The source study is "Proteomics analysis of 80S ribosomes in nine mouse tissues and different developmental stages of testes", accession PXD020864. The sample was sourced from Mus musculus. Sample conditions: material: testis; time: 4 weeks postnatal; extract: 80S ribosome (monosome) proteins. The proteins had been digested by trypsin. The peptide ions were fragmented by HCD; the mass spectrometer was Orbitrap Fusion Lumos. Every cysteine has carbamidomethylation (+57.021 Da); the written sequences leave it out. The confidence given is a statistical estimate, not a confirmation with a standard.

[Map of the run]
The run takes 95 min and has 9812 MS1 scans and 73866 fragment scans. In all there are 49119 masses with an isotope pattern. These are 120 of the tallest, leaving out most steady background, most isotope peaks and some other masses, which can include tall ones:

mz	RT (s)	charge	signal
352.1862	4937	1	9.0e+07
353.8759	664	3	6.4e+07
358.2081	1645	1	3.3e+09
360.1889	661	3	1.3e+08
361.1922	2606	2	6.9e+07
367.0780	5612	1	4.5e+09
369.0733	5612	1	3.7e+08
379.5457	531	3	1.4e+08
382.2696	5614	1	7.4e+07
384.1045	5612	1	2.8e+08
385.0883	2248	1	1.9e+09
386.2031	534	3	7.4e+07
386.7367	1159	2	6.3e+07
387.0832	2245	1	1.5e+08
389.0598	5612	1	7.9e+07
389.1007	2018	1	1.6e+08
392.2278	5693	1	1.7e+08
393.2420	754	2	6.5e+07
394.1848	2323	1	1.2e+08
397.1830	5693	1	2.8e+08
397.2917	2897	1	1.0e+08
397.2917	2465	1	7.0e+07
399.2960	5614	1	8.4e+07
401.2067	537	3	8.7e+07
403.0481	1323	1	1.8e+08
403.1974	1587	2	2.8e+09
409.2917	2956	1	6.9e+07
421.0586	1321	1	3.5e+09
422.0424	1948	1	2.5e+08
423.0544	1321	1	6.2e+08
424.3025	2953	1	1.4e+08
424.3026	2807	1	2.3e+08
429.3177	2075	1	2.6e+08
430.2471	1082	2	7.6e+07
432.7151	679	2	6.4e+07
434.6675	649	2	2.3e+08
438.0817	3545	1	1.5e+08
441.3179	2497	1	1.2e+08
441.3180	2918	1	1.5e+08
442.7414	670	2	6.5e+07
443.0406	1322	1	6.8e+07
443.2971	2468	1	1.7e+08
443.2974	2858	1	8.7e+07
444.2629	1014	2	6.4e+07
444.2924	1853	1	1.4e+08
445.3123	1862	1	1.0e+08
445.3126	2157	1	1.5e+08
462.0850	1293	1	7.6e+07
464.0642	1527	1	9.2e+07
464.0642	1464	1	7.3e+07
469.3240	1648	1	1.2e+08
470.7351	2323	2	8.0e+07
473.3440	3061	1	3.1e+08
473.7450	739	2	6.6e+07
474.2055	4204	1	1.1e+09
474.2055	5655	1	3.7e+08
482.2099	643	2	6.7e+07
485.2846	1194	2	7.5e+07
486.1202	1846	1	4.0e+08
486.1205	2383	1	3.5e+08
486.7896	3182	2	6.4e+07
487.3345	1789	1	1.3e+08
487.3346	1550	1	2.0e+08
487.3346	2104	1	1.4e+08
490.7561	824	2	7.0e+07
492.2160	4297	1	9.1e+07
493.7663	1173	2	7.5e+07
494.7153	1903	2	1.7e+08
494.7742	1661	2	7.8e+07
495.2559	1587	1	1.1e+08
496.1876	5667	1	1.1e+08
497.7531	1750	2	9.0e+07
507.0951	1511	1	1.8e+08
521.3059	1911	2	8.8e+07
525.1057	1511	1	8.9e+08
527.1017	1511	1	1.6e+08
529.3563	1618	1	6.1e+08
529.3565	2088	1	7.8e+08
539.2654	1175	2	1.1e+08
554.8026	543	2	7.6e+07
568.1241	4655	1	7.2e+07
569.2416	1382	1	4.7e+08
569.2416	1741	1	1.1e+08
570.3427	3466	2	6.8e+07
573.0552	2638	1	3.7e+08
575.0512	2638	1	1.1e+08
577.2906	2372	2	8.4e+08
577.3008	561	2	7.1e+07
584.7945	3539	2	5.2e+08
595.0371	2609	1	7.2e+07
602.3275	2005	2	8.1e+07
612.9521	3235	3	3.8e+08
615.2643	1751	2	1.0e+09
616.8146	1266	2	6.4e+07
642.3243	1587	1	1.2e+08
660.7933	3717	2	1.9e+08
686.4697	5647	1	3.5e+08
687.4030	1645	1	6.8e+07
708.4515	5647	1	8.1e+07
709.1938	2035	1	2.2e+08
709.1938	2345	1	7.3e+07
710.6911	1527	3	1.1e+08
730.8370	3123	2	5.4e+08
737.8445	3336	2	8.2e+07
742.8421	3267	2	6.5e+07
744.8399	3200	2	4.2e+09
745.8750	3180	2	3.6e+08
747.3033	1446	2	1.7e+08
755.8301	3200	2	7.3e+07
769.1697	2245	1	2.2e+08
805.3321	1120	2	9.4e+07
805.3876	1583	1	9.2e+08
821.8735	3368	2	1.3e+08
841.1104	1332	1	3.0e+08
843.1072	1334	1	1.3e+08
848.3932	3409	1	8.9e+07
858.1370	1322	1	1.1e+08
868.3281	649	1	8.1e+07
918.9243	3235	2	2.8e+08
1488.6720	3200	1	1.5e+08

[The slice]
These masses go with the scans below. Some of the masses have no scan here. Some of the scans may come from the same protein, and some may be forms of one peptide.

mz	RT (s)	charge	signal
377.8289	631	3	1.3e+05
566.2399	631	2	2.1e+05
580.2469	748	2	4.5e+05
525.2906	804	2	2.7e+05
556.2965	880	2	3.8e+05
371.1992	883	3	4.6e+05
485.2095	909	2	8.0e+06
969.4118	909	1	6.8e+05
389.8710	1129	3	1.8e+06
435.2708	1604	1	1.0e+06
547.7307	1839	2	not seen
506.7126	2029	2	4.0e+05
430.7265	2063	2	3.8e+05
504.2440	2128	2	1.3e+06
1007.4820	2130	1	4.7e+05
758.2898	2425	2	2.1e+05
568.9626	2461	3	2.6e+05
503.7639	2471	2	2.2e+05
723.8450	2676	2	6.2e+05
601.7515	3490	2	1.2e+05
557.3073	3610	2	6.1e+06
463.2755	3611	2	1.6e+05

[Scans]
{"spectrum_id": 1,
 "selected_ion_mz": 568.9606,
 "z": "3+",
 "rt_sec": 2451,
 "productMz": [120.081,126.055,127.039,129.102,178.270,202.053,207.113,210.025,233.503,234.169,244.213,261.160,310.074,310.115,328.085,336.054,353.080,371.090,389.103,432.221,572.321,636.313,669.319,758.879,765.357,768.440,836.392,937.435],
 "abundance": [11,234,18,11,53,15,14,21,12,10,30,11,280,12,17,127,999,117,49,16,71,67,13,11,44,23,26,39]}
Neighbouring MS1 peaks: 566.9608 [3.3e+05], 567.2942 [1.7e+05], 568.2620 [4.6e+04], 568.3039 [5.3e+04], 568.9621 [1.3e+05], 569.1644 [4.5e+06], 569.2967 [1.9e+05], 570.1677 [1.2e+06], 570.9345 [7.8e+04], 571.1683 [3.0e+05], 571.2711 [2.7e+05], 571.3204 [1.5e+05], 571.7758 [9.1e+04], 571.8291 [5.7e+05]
Marked peaks:
y(3)+ +QER: 432.221
y(5)+ +GF: 636.313
y(6)+ +E: 765.357
y(7)+ +A: 836.392
y(8)+ +T: 937.435
b(6)+: 572.321
b(8)+ +PV: 768.440
immonium F: 120.081
Leading candidate: KVAAMAPVTAEGFQER (prob. 90%)
Source protein: Cytoplasmic 60S subunit biogenesis factor ZNF622 (Znf622, Q91VY9)

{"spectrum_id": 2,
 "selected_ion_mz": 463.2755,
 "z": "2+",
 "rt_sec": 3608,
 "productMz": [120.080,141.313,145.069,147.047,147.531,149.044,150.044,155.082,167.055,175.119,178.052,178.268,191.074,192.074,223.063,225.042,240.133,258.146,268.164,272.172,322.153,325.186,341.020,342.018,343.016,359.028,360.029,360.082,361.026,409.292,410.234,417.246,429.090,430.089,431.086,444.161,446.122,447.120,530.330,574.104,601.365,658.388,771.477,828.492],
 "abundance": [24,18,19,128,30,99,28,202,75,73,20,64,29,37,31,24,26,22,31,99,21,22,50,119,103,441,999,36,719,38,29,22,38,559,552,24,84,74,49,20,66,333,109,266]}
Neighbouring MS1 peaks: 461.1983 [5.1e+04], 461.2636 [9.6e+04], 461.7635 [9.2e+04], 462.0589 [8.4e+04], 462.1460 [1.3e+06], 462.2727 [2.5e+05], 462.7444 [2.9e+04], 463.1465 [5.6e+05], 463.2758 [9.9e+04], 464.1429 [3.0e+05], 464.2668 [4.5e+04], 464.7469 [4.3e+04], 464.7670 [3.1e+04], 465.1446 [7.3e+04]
Marked peaks:
y(1)+ +R: 175.119
y(3)+ +LE: 417.246
y(4)+ +I: 530.330
y(5)+ +A: 601.365
y(6)+ +G: 658.388
y(7)+ +I: 771.477
y(8)+ +G: 828.492
b(2)+ +PG: 155.082
b(3)+ +I: 268.164
b(4)+ +G: 325.186
Leading candidate: PGIGAILER (prob. 99%)
Source protein: Myelin expression factor 2 (Myef2, Q8C854)

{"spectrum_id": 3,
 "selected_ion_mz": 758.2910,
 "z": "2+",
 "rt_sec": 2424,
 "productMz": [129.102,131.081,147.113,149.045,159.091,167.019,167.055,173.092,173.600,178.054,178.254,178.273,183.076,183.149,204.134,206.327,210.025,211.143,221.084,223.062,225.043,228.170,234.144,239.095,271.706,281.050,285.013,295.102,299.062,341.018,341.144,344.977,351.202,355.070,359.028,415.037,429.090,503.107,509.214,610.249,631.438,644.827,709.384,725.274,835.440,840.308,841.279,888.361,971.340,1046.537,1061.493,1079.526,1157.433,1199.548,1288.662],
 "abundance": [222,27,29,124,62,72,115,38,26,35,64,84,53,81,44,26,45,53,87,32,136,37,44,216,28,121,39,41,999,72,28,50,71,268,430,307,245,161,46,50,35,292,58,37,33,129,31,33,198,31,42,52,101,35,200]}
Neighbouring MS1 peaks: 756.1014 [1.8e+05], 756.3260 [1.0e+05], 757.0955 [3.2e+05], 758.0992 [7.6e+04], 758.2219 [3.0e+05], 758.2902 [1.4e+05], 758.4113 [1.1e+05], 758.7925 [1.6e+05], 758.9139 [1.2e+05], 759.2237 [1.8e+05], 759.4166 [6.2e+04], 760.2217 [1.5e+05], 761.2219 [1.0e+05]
Marked peaks:
y(1)+ +K: 147.113
y(2)+ +S: 234.144
y(5)+ +TCD: 610.249
y(6)+ +D: 725.274
y(7)+ +D: 840.308
y(8)+ +M: 971.340
y(9)+ +W: 1157.433
y(1)-H2O+: 129.102
b(2)-H2O+: 183.076
b(4)-H2O+: 341.144
a(2)+: 173.092
immonium W: 159.091
Leading candidate: EAGTWMDDTCDSK (prob. 90%)
Source protein: Macrophage mannose receptor 1 (Mrc1, Q61830)

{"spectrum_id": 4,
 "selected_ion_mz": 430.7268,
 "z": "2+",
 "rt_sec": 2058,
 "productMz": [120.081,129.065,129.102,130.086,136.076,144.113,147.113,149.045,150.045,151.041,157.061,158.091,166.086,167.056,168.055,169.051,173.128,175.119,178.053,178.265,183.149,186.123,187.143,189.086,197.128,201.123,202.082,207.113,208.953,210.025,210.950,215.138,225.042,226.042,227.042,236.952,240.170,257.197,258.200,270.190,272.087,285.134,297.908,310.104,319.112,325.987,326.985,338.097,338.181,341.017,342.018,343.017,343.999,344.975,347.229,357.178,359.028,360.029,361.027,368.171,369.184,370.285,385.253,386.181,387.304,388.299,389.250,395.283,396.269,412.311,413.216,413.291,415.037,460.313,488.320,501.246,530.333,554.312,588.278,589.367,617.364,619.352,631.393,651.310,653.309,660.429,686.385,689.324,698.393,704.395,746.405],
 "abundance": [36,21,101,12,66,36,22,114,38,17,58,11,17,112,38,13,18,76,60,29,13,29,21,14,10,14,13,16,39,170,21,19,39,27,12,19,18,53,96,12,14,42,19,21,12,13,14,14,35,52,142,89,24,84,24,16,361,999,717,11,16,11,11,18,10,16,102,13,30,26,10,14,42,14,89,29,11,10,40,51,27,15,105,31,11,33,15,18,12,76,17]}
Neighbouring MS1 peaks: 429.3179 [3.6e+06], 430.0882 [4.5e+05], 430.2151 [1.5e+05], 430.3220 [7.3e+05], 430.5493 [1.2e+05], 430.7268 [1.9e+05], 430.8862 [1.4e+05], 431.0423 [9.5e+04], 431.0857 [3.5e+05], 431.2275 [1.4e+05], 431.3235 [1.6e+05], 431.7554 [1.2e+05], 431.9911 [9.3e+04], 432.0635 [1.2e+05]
Marked peaks:
y(1)+ +R: 175.119
y(3)+ +TI: 389.250
y(4)+ +V: 488.320
y(5)+ +T: 589.367
y(6)+ +D: 704.395
b(1)+ +[+42.0106]-N: 157.061
b(2)+ +D: 272.087
y(1)-NH3+: 158.091
y(6)-H2O+: 686.385
a(1)+: 129.065
Leading candidate: [+42.0106]-NDTVTIR (prob. 80%) or [+42.0106]-NDTVTLR (prob. 10%)
The I/L forms fit the peaks equally well.
Source protein: Small ribosomal subunit protein eS24 (Rps24, P62849)

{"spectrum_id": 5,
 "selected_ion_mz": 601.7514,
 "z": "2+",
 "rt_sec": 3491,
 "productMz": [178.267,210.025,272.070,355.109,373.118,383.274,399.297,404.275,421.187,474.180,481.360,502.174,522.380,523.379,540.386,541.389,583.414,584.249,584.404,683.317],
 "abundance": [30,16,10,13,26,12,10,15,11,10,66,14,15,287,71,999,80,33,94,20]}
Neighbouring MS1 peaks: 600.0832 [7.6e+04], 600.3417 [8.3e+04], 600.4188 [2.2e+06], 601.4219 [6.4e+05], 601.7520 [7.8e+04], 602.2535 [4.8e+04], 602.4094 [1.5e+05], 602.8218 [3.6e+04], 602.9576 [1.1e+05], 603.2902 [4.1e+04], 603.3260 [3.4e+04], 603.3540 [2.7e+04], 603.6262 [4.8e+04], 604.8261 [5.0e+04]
Marked peaks:
b(2)+ +[-17.0265]-QC: 272.070
b(3)+ +T: 373.118
b(3)-H2O+: 355.109
Leading candidate: [-17.0265]-QCTYMDRVF (prob. 90%)
Source protein: Phospholipase ABHD3 (Abhd3, Q91ZH7)

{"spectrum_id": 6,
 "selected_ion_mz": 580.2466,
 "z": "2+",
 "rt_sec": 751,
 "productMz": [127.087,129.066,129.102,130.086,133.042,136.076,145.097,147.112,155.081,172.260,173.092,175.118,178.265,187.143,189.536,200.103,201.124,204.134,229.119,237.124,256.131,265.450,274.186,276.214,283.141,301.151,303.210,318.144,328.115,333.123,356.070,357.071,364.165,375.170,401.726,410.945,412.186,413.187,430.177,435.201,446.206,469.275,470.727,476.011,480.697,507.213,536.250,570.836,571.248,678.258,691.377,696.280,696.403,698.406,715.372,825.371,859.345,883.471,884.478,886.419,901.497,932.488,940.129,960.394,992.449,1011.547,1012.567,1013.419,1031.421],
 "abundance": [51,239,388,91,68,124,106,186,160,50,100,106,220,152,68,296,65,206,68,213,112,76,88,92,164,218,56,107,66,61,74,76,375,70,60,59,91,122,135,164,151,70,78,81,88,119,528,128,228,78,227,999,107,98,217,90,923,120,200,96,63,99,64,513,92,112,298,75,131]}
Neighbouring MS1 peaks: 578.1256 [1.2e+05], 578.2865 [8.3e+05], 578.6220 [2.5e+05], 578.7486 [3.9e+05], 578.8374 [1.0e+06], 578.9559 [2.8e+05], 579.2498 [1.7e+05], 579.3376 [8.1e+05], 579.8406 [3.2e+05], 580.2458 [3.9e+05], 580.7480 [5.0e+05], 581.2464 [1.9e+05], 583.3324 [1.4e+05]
Marked peaks:
y(1)+ +K: 147.112
y(2)+ +G: 204.134
y(3)+ +C: 364.165
y(4)+ +A: 435.201
y(5)+ +T: 536.250
y(6)+ +C: 696.280
y(7)+ +Y: 859.345
y(7)++: 430.177
y(8)+ +T: 960.394
y(8)++: 480.697
y(9)+ +A: 1031.421
b(2)+ +GA: 129.066
b(3)+ +A: 200.103
b(4)+ +T: 301.151
y(1)-H2O+: 129.102
y(1)-NH3+: 130.086
y(6)-H2O+: 678.258
y(9)-H2O+: 1013.419
y(9)-H2O++: 507.213
b(4)-H2O+: 283.141
b(5)-H2O+: 446.206
p-H2O++: 571.248
AT-CO internal: 145.097
AT-H2O internal: 155.081
AT internal: 173.092
CTA internal: 333.123
immonium C(cam): 133.042
immonium Y: 136.076
Leading candidate: GAATYCTACGK (prob. 99%)
Source protein: Cytoplasmic 60S subunit biogenesis factor ZNF622 (Znf622, Q91VY9)

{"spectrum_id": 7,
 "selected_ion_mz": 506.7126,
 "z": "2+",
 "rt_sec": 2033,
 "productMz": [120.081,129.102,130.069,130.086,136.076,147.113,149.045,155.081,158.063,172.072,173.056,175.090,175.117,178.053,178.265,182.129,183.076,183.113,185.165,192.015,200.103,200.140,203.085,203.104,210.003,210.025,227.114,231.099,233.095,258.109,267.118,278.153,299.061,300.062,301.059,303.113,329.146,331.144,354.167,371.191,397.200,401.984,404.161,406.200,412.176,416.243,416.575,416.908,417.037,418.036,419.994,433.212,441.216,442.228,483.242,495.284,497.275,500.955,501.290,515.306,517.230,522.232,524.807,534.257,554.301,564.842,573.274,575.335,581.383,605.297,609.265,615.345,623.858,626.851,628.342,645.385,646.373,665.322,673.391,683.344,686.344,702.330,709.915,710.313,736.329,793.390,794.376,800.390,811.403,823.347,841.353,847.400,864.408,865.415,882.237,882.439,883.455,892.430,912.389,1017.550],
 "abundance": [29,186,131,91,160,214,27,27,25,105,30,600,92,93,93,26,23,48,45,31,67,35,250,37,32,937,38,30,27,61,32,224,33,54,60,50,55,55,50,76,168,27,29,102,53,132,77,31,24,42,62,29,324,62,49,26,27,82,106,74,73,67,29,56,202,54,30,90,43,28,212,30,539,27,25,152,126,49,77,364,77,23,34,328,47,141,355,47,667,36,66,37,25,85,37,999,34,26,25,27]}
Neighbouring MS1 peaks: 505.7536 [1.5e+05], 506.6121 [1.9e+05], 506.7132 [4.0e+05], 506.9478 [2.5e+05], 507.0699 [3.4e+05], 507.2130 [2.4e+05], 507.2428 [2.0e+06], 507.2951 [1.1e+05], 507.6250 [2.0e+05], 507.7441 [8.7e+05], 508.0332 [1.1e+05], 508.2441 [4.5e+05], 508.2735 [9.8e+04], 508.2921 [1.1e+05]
Marked peaks:
y(1)+ +R: 175.117
y(4)+ +SME: 522.232
y(5)+ +S: 609.265
y(6)+ +T: 710.313
y(7)+ +M: 841.353
y(8)+ +A: 912.389
b(2)+ +[+43.0058]-GA: 172.072
b(3)+ +M: 303.113
b(4)+ +T: 404.161
y(7)-H2O+: 823.347
y(7)-H2O++: 412.176
Leading candidate: [+43.0058]-GAMTSSMER (prob. 35%)
Source protein: Myelin expression factor 2 (Myef2, Q8C854), if the peptide is right

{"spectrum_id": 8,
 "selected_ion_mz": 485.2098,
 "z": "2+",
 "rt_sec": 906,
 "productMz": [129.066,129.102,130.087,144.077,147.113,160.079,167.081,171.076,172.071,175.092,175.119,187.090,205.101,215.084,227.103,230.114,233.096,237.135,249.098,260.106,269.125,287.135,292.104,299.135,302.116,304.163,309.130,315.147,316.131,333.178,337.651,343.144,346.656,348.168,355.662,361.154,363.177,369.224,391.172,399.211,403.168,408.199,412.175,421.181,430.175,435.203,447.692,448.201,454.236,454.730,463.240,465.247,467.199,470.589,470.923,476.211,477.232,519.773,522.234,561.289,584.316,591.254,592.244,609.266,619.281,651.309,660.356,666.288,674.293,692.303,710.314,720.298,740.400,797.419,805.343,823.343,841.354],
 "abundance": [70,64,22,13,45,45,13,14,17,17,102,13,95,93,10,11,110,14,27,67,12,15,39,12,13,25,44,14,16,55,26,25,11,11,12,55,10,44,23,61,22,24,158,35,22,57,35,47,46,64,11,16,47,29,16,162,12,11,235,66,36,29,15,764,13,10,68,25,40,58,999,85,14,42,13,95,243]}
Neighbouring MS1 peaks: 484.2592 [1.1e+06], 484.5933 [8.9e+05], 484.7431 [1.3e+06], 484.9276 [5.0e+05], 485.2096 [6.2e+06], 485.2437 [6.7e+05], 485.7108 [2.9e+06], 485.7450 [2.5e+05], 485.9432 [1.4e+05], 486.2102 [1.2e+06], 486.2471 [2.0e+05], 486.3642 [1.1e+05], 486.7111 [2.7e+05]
Marked peaks:
y(1)+ +R: 175.119
y(2)+ +E: 304.163
y(3)+ +M: 435.203
y(4)+ +S: 522.234
y(5)+ +S: 609.266
y(6)+ +T: 710.314
y(6)++: 355.662
y(7)+ +M: 841.354
y(7)++: 421.181
b(2)+ +GA: 129.066
b(3)+ +M: 260.106
b(4)+ +T: 361.154
y(2)-NH3+: 287.135
y(5)-H2O+: 591.254
y(5)-NH3+: 592.244
y(6)-H2O+: 692.303
y(6)-H2O++: 346.656
y(7)-H2O+: 823.343
y(7)-H2O++: 412.175
y(8)-H2O++: 447.692
b(4)-H2O+: 343.144
b(5)-H2O+: 430.175
MT-CO internal: 205.101
MT-H2O internal: 215.084
MT internal: 233.096
Leading candidate: GAMTSSMER (prob. 99%)
Source protein: Myelin expression factor 2 (Myef2, Q8C854)

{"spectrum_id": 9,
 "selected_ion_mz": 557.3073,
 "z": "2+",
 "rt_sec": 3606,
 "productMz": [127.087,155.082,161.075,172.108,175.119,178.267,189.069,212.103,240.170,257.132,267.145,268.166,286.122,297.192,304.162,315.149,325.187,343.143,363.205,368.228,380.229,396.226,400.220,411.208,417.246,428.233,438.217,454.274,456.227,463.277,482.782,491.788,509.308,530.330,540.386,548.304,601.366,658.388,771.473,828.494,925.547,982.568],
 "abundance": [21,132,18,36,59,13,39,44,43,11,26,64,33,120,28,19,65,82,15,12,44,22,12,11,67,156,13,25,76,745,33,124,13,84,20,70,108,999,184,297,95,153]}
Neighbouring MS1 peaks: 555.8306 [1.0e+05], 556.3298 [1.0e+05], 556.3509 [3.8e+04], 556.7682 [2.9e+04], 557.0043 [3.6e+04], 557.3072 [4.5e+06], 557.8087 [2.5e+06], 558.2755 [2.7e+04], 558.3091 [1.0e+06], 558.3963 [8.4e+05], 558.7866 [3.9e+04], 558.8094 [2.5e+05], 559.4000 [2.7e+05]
Relative to scan 2, the neutral mass is about 188.06 Da heavier. The peaks in common include that scan's y(1)+, y(3)+, y(4)+, y(5)+, y(6)+, y(7)+ and y(8)+. Moved by the same mass: scan 2's b(2)+ to 343.143 (b(4)+ here), b(3)+ to 456.227 (b(5)+ here).
Marked peaks:
y(1)+ +R: 175.119
y(2)+ +E: 304.162
y(3)+ +L: 417.246
y(4)+ +I: 530.330
y(5)+ +A: 601.366
y(6)+ +G: 658.388
y(7)+ +I: 771.473
y(8)+ +G: 828.494
y(9)+ +P: 925.547
y(9)++: 463.277
y(10)+ +G: 982.568
y(10)++: 491.788
b(2)+ +MG: 189.069
b(3)+ +P: 286.122
b(4)+ +G: 343.143
b(5)+ +I: 456.227
y(3)-NH3+: 400.220
y(9)-H2O++: 454.274
y(10)-H2O++: 482.782
b(5)-H2O+: 438.217
a(2)+: 161.075
a(4)+: 315.149
a(5)+: 428.233
p-H2O++: 548.304
GP-CO internal: 127.087
GP internal: 155.082
GPG internal: 212.103
PGI internal: 268.166
GPGI internal: 325.187
PGIGA internal: 396.226
PGIGAI internal: 509.308
Leading candidate: MGPGIGAILER (prob. 99%)
Source protein: Myelin expression factor 2 (Myef2, Q8C854)

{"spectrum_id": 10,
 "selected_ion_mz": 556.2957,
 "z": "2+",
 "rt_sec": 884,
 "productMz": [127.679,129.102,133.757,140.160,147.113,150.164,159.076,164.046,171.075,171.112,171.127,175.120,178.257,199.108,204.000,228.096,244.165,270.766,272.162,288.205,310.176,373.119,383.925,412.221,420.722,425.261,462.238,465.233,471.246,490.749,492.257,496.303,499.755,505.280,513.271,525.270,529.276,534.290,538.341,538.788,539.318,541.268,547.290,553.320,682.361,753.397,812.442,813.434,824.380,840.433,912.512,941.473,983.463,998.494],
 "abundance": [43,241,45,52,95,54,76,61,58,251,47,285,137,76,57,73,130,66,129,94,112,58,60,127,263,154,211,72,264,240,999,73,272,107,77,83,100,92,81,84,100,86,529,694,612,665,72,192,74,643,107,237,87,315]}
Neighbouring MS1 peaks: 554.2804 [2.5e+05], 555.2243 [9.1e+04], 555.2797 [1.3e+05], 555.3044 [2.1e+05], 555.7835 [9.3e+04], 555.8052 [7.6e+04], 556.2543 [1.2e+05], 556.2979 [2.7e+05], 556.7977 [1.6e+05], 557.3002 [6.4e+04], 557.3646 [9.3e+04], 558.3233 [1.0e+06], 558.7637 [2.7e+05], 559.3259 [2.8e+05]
Marked peaks:
y(1)+ +R: 175.120
y(2)+ +L: 288.205
y(3)+ +H: 425.261
y(4)+ +A: 496.303
y(5)+ +G: 553.320
y(6)+ +E: 682.361
y(7)+ +A: 753.397
y(8)+ +S: 840.433
y(8)++: 420.722
y(9)+ +T: 941.473
y(9)++: 471.246
y(10)+ +G: 998.494
y(10)++: 499.755
b(2)+ +LG: 171.112
b(3)+ +T: 272.162
b(9)+: 824.380
y(9)-H2O++: 462.238
y(10)-H2O++: 490.749
b(5)-H2O+: 412.221
b(6)-H2O+: 541.268
a(3)+: 244.165
p-H2O++: 547.290
GT internal: 159.076
Leading candidate: LGTSAEGAHLR (prob. 99%)
Source protein: Rab3 GTPase-activating protein catalytic subunit (Rab3gap1, Q80UJ7)

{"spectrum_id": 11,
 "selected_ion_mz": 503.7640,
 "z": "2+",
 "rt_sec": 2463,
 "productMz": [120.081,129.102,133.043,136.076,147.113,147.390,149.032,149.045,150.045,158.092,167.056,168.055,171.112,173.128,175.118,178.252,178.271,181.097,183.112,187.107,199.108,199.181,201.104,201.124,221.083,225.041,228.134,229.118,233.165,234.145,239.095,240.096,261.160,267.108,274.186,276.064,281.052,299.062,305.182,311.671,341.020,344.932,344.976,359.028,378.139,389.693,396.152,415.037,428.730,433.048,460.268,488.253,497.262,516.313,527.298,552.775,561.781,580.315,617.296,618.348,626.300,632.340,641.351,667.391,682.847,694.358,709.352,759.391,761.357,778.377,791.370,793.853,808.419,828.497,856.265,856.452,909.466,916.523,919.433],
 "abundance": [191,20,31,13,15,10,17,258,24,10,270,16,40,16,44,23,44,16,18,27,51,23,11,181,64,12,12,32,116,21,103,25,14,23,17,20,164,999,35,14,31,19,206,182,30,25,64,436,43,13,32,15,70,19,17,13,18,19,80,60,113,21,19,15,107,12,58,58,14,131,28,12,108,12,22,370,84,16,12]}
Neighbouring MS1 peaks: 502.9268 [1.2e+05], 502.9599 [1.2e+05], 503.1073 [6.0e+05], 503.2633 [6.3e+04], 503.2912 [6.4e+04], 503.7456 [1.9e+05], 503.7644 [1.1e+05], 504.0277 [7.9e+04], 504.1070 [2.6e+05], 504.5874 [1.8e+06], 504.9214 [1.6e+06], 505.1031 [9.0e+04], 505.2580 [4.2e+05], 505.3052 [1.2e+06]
Marked peaks:
y(1)+ +R: 175.118
y(4)+ +ELY: 580.315
y(5)+ +E: 709.352
y(6)+ +V: 808.419
y(7)+ +T: 909.466
b(2)+ +PT: 199.108
y(1)-NH3+: 158.092
b(2)-H2O+: 181.097
a(2)+: 171.112
immonium Y: 136.076
Leading candidate: PTVEELYR (prob. 90%)
Source protein: Apoptosis inhibitor 5 (Api5, O35841)

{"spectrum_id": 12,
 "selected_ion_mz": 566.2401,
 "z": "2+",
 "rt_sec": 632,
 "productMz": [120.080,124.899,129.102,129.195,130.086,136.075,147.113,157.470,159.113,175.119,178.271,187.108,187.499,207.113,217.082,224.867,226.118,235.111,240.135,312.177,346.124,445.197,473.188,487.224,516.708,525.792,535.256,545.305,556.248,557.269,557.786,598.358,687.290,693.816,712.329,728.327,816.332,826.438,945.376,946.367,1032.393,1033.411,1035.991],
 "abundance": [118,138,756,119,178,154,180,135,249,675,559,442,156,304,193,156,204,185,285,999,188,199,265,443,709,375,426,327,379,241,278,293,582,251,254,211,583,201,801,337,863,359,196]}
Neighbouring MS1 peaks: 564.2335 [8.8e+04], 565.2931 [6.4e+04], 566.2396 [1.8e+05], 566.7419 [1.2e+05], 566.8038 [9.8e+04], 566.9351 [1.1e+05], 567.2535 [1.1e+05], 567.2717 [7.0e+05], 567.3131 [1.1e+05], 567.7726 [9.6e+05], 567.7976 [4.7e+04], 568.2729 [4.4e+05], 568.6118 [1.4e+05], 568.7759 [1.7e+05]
Marked peaks:
y(1)+ +R: 175.119
y(2)+ +H: 312.177
y(4)+ +ED: 556.248
y(5)+ +M: 687.290
y(6)+ +E: 816.332
y(7)+ +E: 945.376
y(7)++: 473.188
y(8)+ +S: 1032.393
y(8)++: 516.708
b(2)+ +VS: 187.108
b(4)+ +EE: 445.197
a(2)+: 159.113
SE internal: 217.082
SEE internal: 346.124
Leading candidate: VSEEMEDHR (prob. 99%)
Source protein: Intraflagellar transport protein 43 homolog (Ift43, Q9DA69)

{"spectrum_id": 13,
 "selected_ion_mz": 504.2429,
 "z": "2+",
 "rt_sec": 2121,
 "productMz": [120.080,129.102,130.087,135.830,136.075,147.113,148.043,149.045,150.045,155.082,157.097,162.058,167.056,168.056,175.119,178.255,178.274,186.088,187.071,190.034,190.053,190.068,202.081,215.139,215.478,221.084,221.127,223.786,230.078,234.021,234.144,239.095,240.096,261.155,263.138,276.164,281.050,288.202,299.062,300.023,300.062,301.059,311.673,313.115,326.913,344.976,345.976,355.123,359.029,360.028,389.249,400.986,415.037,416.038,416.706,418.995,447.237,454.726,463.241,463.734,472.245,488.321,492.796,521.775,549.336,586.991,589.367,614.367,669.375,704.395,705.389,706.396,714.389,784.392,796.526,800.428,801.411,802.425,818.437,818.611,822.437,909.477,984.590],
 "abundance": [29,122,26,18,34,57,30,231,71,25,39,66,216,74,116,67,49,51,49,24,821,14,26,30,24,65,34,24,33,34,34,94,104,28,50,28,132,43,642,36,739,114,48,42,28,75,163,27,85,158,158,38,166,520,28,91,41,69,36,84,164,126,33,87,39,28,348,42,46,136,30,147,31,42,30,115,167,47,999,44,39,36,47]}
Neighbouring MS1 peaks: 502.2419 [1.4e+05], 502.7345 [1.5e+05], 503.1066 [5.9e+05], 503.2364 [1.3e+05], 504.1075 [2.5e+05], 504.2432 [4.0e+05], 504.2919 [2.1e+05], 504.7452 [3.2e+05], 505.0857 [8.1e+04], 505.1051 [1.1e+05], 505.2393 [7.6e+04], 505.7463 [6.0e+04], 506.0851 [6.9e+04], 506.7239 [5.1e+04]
Marked peaks:
y(1)+ +R: 175.119
y(2)+ +I: 288.202
y(3)+ +T: 389.249
y(4)+ +V: 488.321
y(5)+ +T: 589.367
y(6)+ +D: 704.395
y(7)+ +N: 818.437
b(1)+ +[+42.0106]-M[+15.9949]: 190.053
y(7)-H2O+: 800.428
y(7)-NH3+: 801.411
b(2)-CH4SO+: 240.096
b(3)-CH4SO+: 355.123
a(1)+: 162.058
p-CH4SO++: 472.245
Leading candidate: [+42.0106]-M[+15.9949]NDTVTIR (prob. 90%) or [+42.0106]-M[+15.9949]NDTVTLR (prob. 10%)
The I/L forms fit the peaks equally well.
Source protein: Small ribosomal subunit protein eS24 (Rps24, P62849)

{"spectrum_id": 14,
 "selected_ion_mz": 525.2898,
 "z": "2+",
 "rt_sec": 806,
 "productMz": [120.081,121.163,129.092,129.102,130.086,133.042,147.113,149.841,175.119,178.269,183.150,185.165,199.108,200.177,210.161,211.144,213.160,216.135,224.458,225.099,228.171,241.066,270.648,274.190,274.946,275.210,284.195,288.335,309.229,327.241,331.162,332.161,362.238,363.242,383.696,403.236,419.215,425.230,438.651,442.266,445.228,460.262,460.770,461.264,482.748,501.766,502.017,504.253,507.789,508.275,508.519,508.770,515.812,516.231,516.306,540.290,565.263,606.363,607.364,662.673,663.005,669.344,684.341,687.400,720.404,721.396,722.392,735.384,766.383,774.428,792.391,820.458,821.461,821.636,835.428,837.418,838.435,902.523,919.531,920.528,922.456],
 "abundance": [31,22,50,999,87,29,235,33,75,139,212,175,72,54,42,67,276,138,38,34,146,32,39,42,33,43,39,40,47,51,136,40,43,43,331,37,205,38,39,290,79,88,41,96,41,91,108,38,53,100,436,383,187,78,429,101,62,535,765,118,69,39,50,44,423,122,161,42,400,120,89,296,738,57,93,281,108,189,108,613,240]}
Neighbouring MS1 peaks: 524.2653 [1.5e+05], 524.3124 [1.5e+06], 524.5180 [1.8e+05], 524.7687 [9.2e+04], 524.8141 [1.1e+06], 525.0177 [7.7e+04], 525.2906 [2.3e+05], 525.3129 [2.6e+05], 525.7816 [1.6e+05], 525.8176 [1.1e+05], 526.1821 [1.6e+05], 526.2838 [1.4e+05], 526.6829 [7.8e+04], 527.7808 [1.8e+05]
Marked peaks:
y(1)+ +R: 175.119
y(2)+ +V: 274.190
y(3)+ +E: 403.236
y(4)+ +H: 540.290
y(4)++: 270.648
y(6)+ +PE: 766.383
y(6)++: 383.696
y(7)+ +A: 837.418
y(7)++: 419.215
b(2)+ +VL: 213.160
b(3)+ +A: 284.195
b(4)-H2O+: 363.242
a(2)+: 185.165
Leading candidate: VLAPEHEVR (prob. 99%)
Source protein: Intraflagellar transport protein 43 homolog (Ift43, Q9DA69)
Further peaks fit a co-eluting peptide: KVVDPFSKK (2+, m/z 524.31): y(1)+ 147.113, b(2)+ 228.171, y(2)+ 275.210, b(3)+ 327.241, y(3)+ 362.238, b(4)+ 442.266, y(5)+ 606.363, y(7)+ 820.458, y(8)+ 919.531

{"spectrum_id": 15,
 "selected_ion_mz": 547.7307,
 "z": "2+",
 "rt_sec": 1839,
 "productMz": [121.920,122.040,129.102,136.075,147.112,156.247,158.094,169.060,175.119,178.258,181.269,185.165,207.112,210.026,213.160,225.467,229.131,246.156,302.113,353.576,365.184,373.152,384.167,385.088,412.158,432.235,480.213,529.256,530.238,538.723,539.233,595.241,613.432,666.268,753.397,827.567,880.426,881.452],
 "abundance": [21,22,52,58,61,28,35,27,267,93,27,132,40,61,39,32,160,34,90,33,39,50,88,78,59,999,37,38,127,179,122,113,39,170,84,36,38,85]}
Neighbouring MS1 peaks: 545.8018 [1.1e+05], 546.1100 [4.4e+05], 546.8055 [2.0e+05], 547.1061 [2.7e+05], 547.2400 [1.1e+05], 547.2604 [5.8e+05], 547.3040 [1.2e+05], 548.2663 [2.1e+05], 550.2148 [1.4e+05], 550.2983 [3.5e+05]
Marked peaks:
y(1)+ +K: 147.112
y(3)+ +SM: 365.184
y(4)+ +D: 480.213
y(5)+ +D: 595.241
y(6)+ +A: 666.268
y(1)-H2O+: 129.102
b(2)-NH3+: 169.060
b(4)-NH3+: 412.158
a(2)+: 158.094
p-H2O++: 538.723
Leading candidate: QGGWADDSMK (prob. 95%)
Source protein: Intraflagellar transport protein 43 homolog (Ift43, Q9DA69)

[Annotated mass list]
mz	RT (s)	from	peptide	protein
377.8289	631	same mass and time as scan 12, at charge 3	VSEEMEDHR	Ift43
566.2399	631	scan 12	VSEEMEDHR	Ift43
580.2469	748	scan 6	GAATYCTACGK	Znf622
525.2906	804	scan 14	VLAPEHEVR	Ift43
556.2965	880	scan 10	LGTSAEGAHLR	Rab3gap1
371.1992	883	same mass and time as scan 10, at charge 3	LGTSAEGAHLR	Rab3gap1
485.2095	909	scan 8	GAMTSSMER	Myef2
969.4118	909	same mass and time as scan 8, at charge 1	GAMTSSMER	Myef2
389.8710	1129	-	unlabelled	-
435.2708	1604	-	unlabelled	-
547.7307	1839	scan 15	QGGWADDSMK	Ift43
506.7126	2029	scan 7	[+43.0058]-GAMTSSMER (only a guess)	Myef2, if the peptide is right
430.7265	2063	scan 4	[+42.0106]-NDTVTIR (I or L uncertain)	Rps24
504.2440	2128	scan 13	[+42.0106]-M[+15.9949]NDTVTIR	Rps24
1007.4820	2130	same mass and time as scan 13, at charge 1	[+42.0106]-M[+15.9949]NDTVTIR	Rps24
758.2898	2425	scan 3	EAGTWMDDTCDSK	Mrc1
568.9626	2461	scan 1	KVAAMAPVTAEGFQER	Znf622
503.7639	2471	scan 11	PTVEELYR	Api5
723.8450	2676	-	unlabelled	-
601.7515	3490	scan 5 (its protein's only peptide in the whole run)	[-17.0265]-QCTYMDRVF	Abhd3 (rests on one peptide)
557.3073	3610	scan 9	MGPGIGAILER	Myef2
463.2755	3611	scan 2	PGIGAILER	Myef2

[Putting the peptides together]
- Scans 1 and 6: 2 peptides of Cytoplasmic 60S subunit biogenesis factor ZNF622 (Znf622, Q91VY9). These scans cover residues 35-50 and 66-76 of its 476 residues.
- Scans 2, 8 and 9: 3 peptides of Myelin expression factor 2 (Myef2, Q8C854). These scans cover residues 398-406 and 478-488 of its 591 residues. Scan 7 may belong here too.
- Scans 4 and 13: 2 peptides of Small ribosomal subunit protein eS24 (Rps24, P62849). These scans cover residues 1-8 of its 133 residues.
- Scans 12, 14 and 15: 3 peptides of Intraflagellar transport protein 43 homolog (Ift43, Q9DA69). These scans cover residues 59-68, 76-84 and 158-166 of its 206 residues.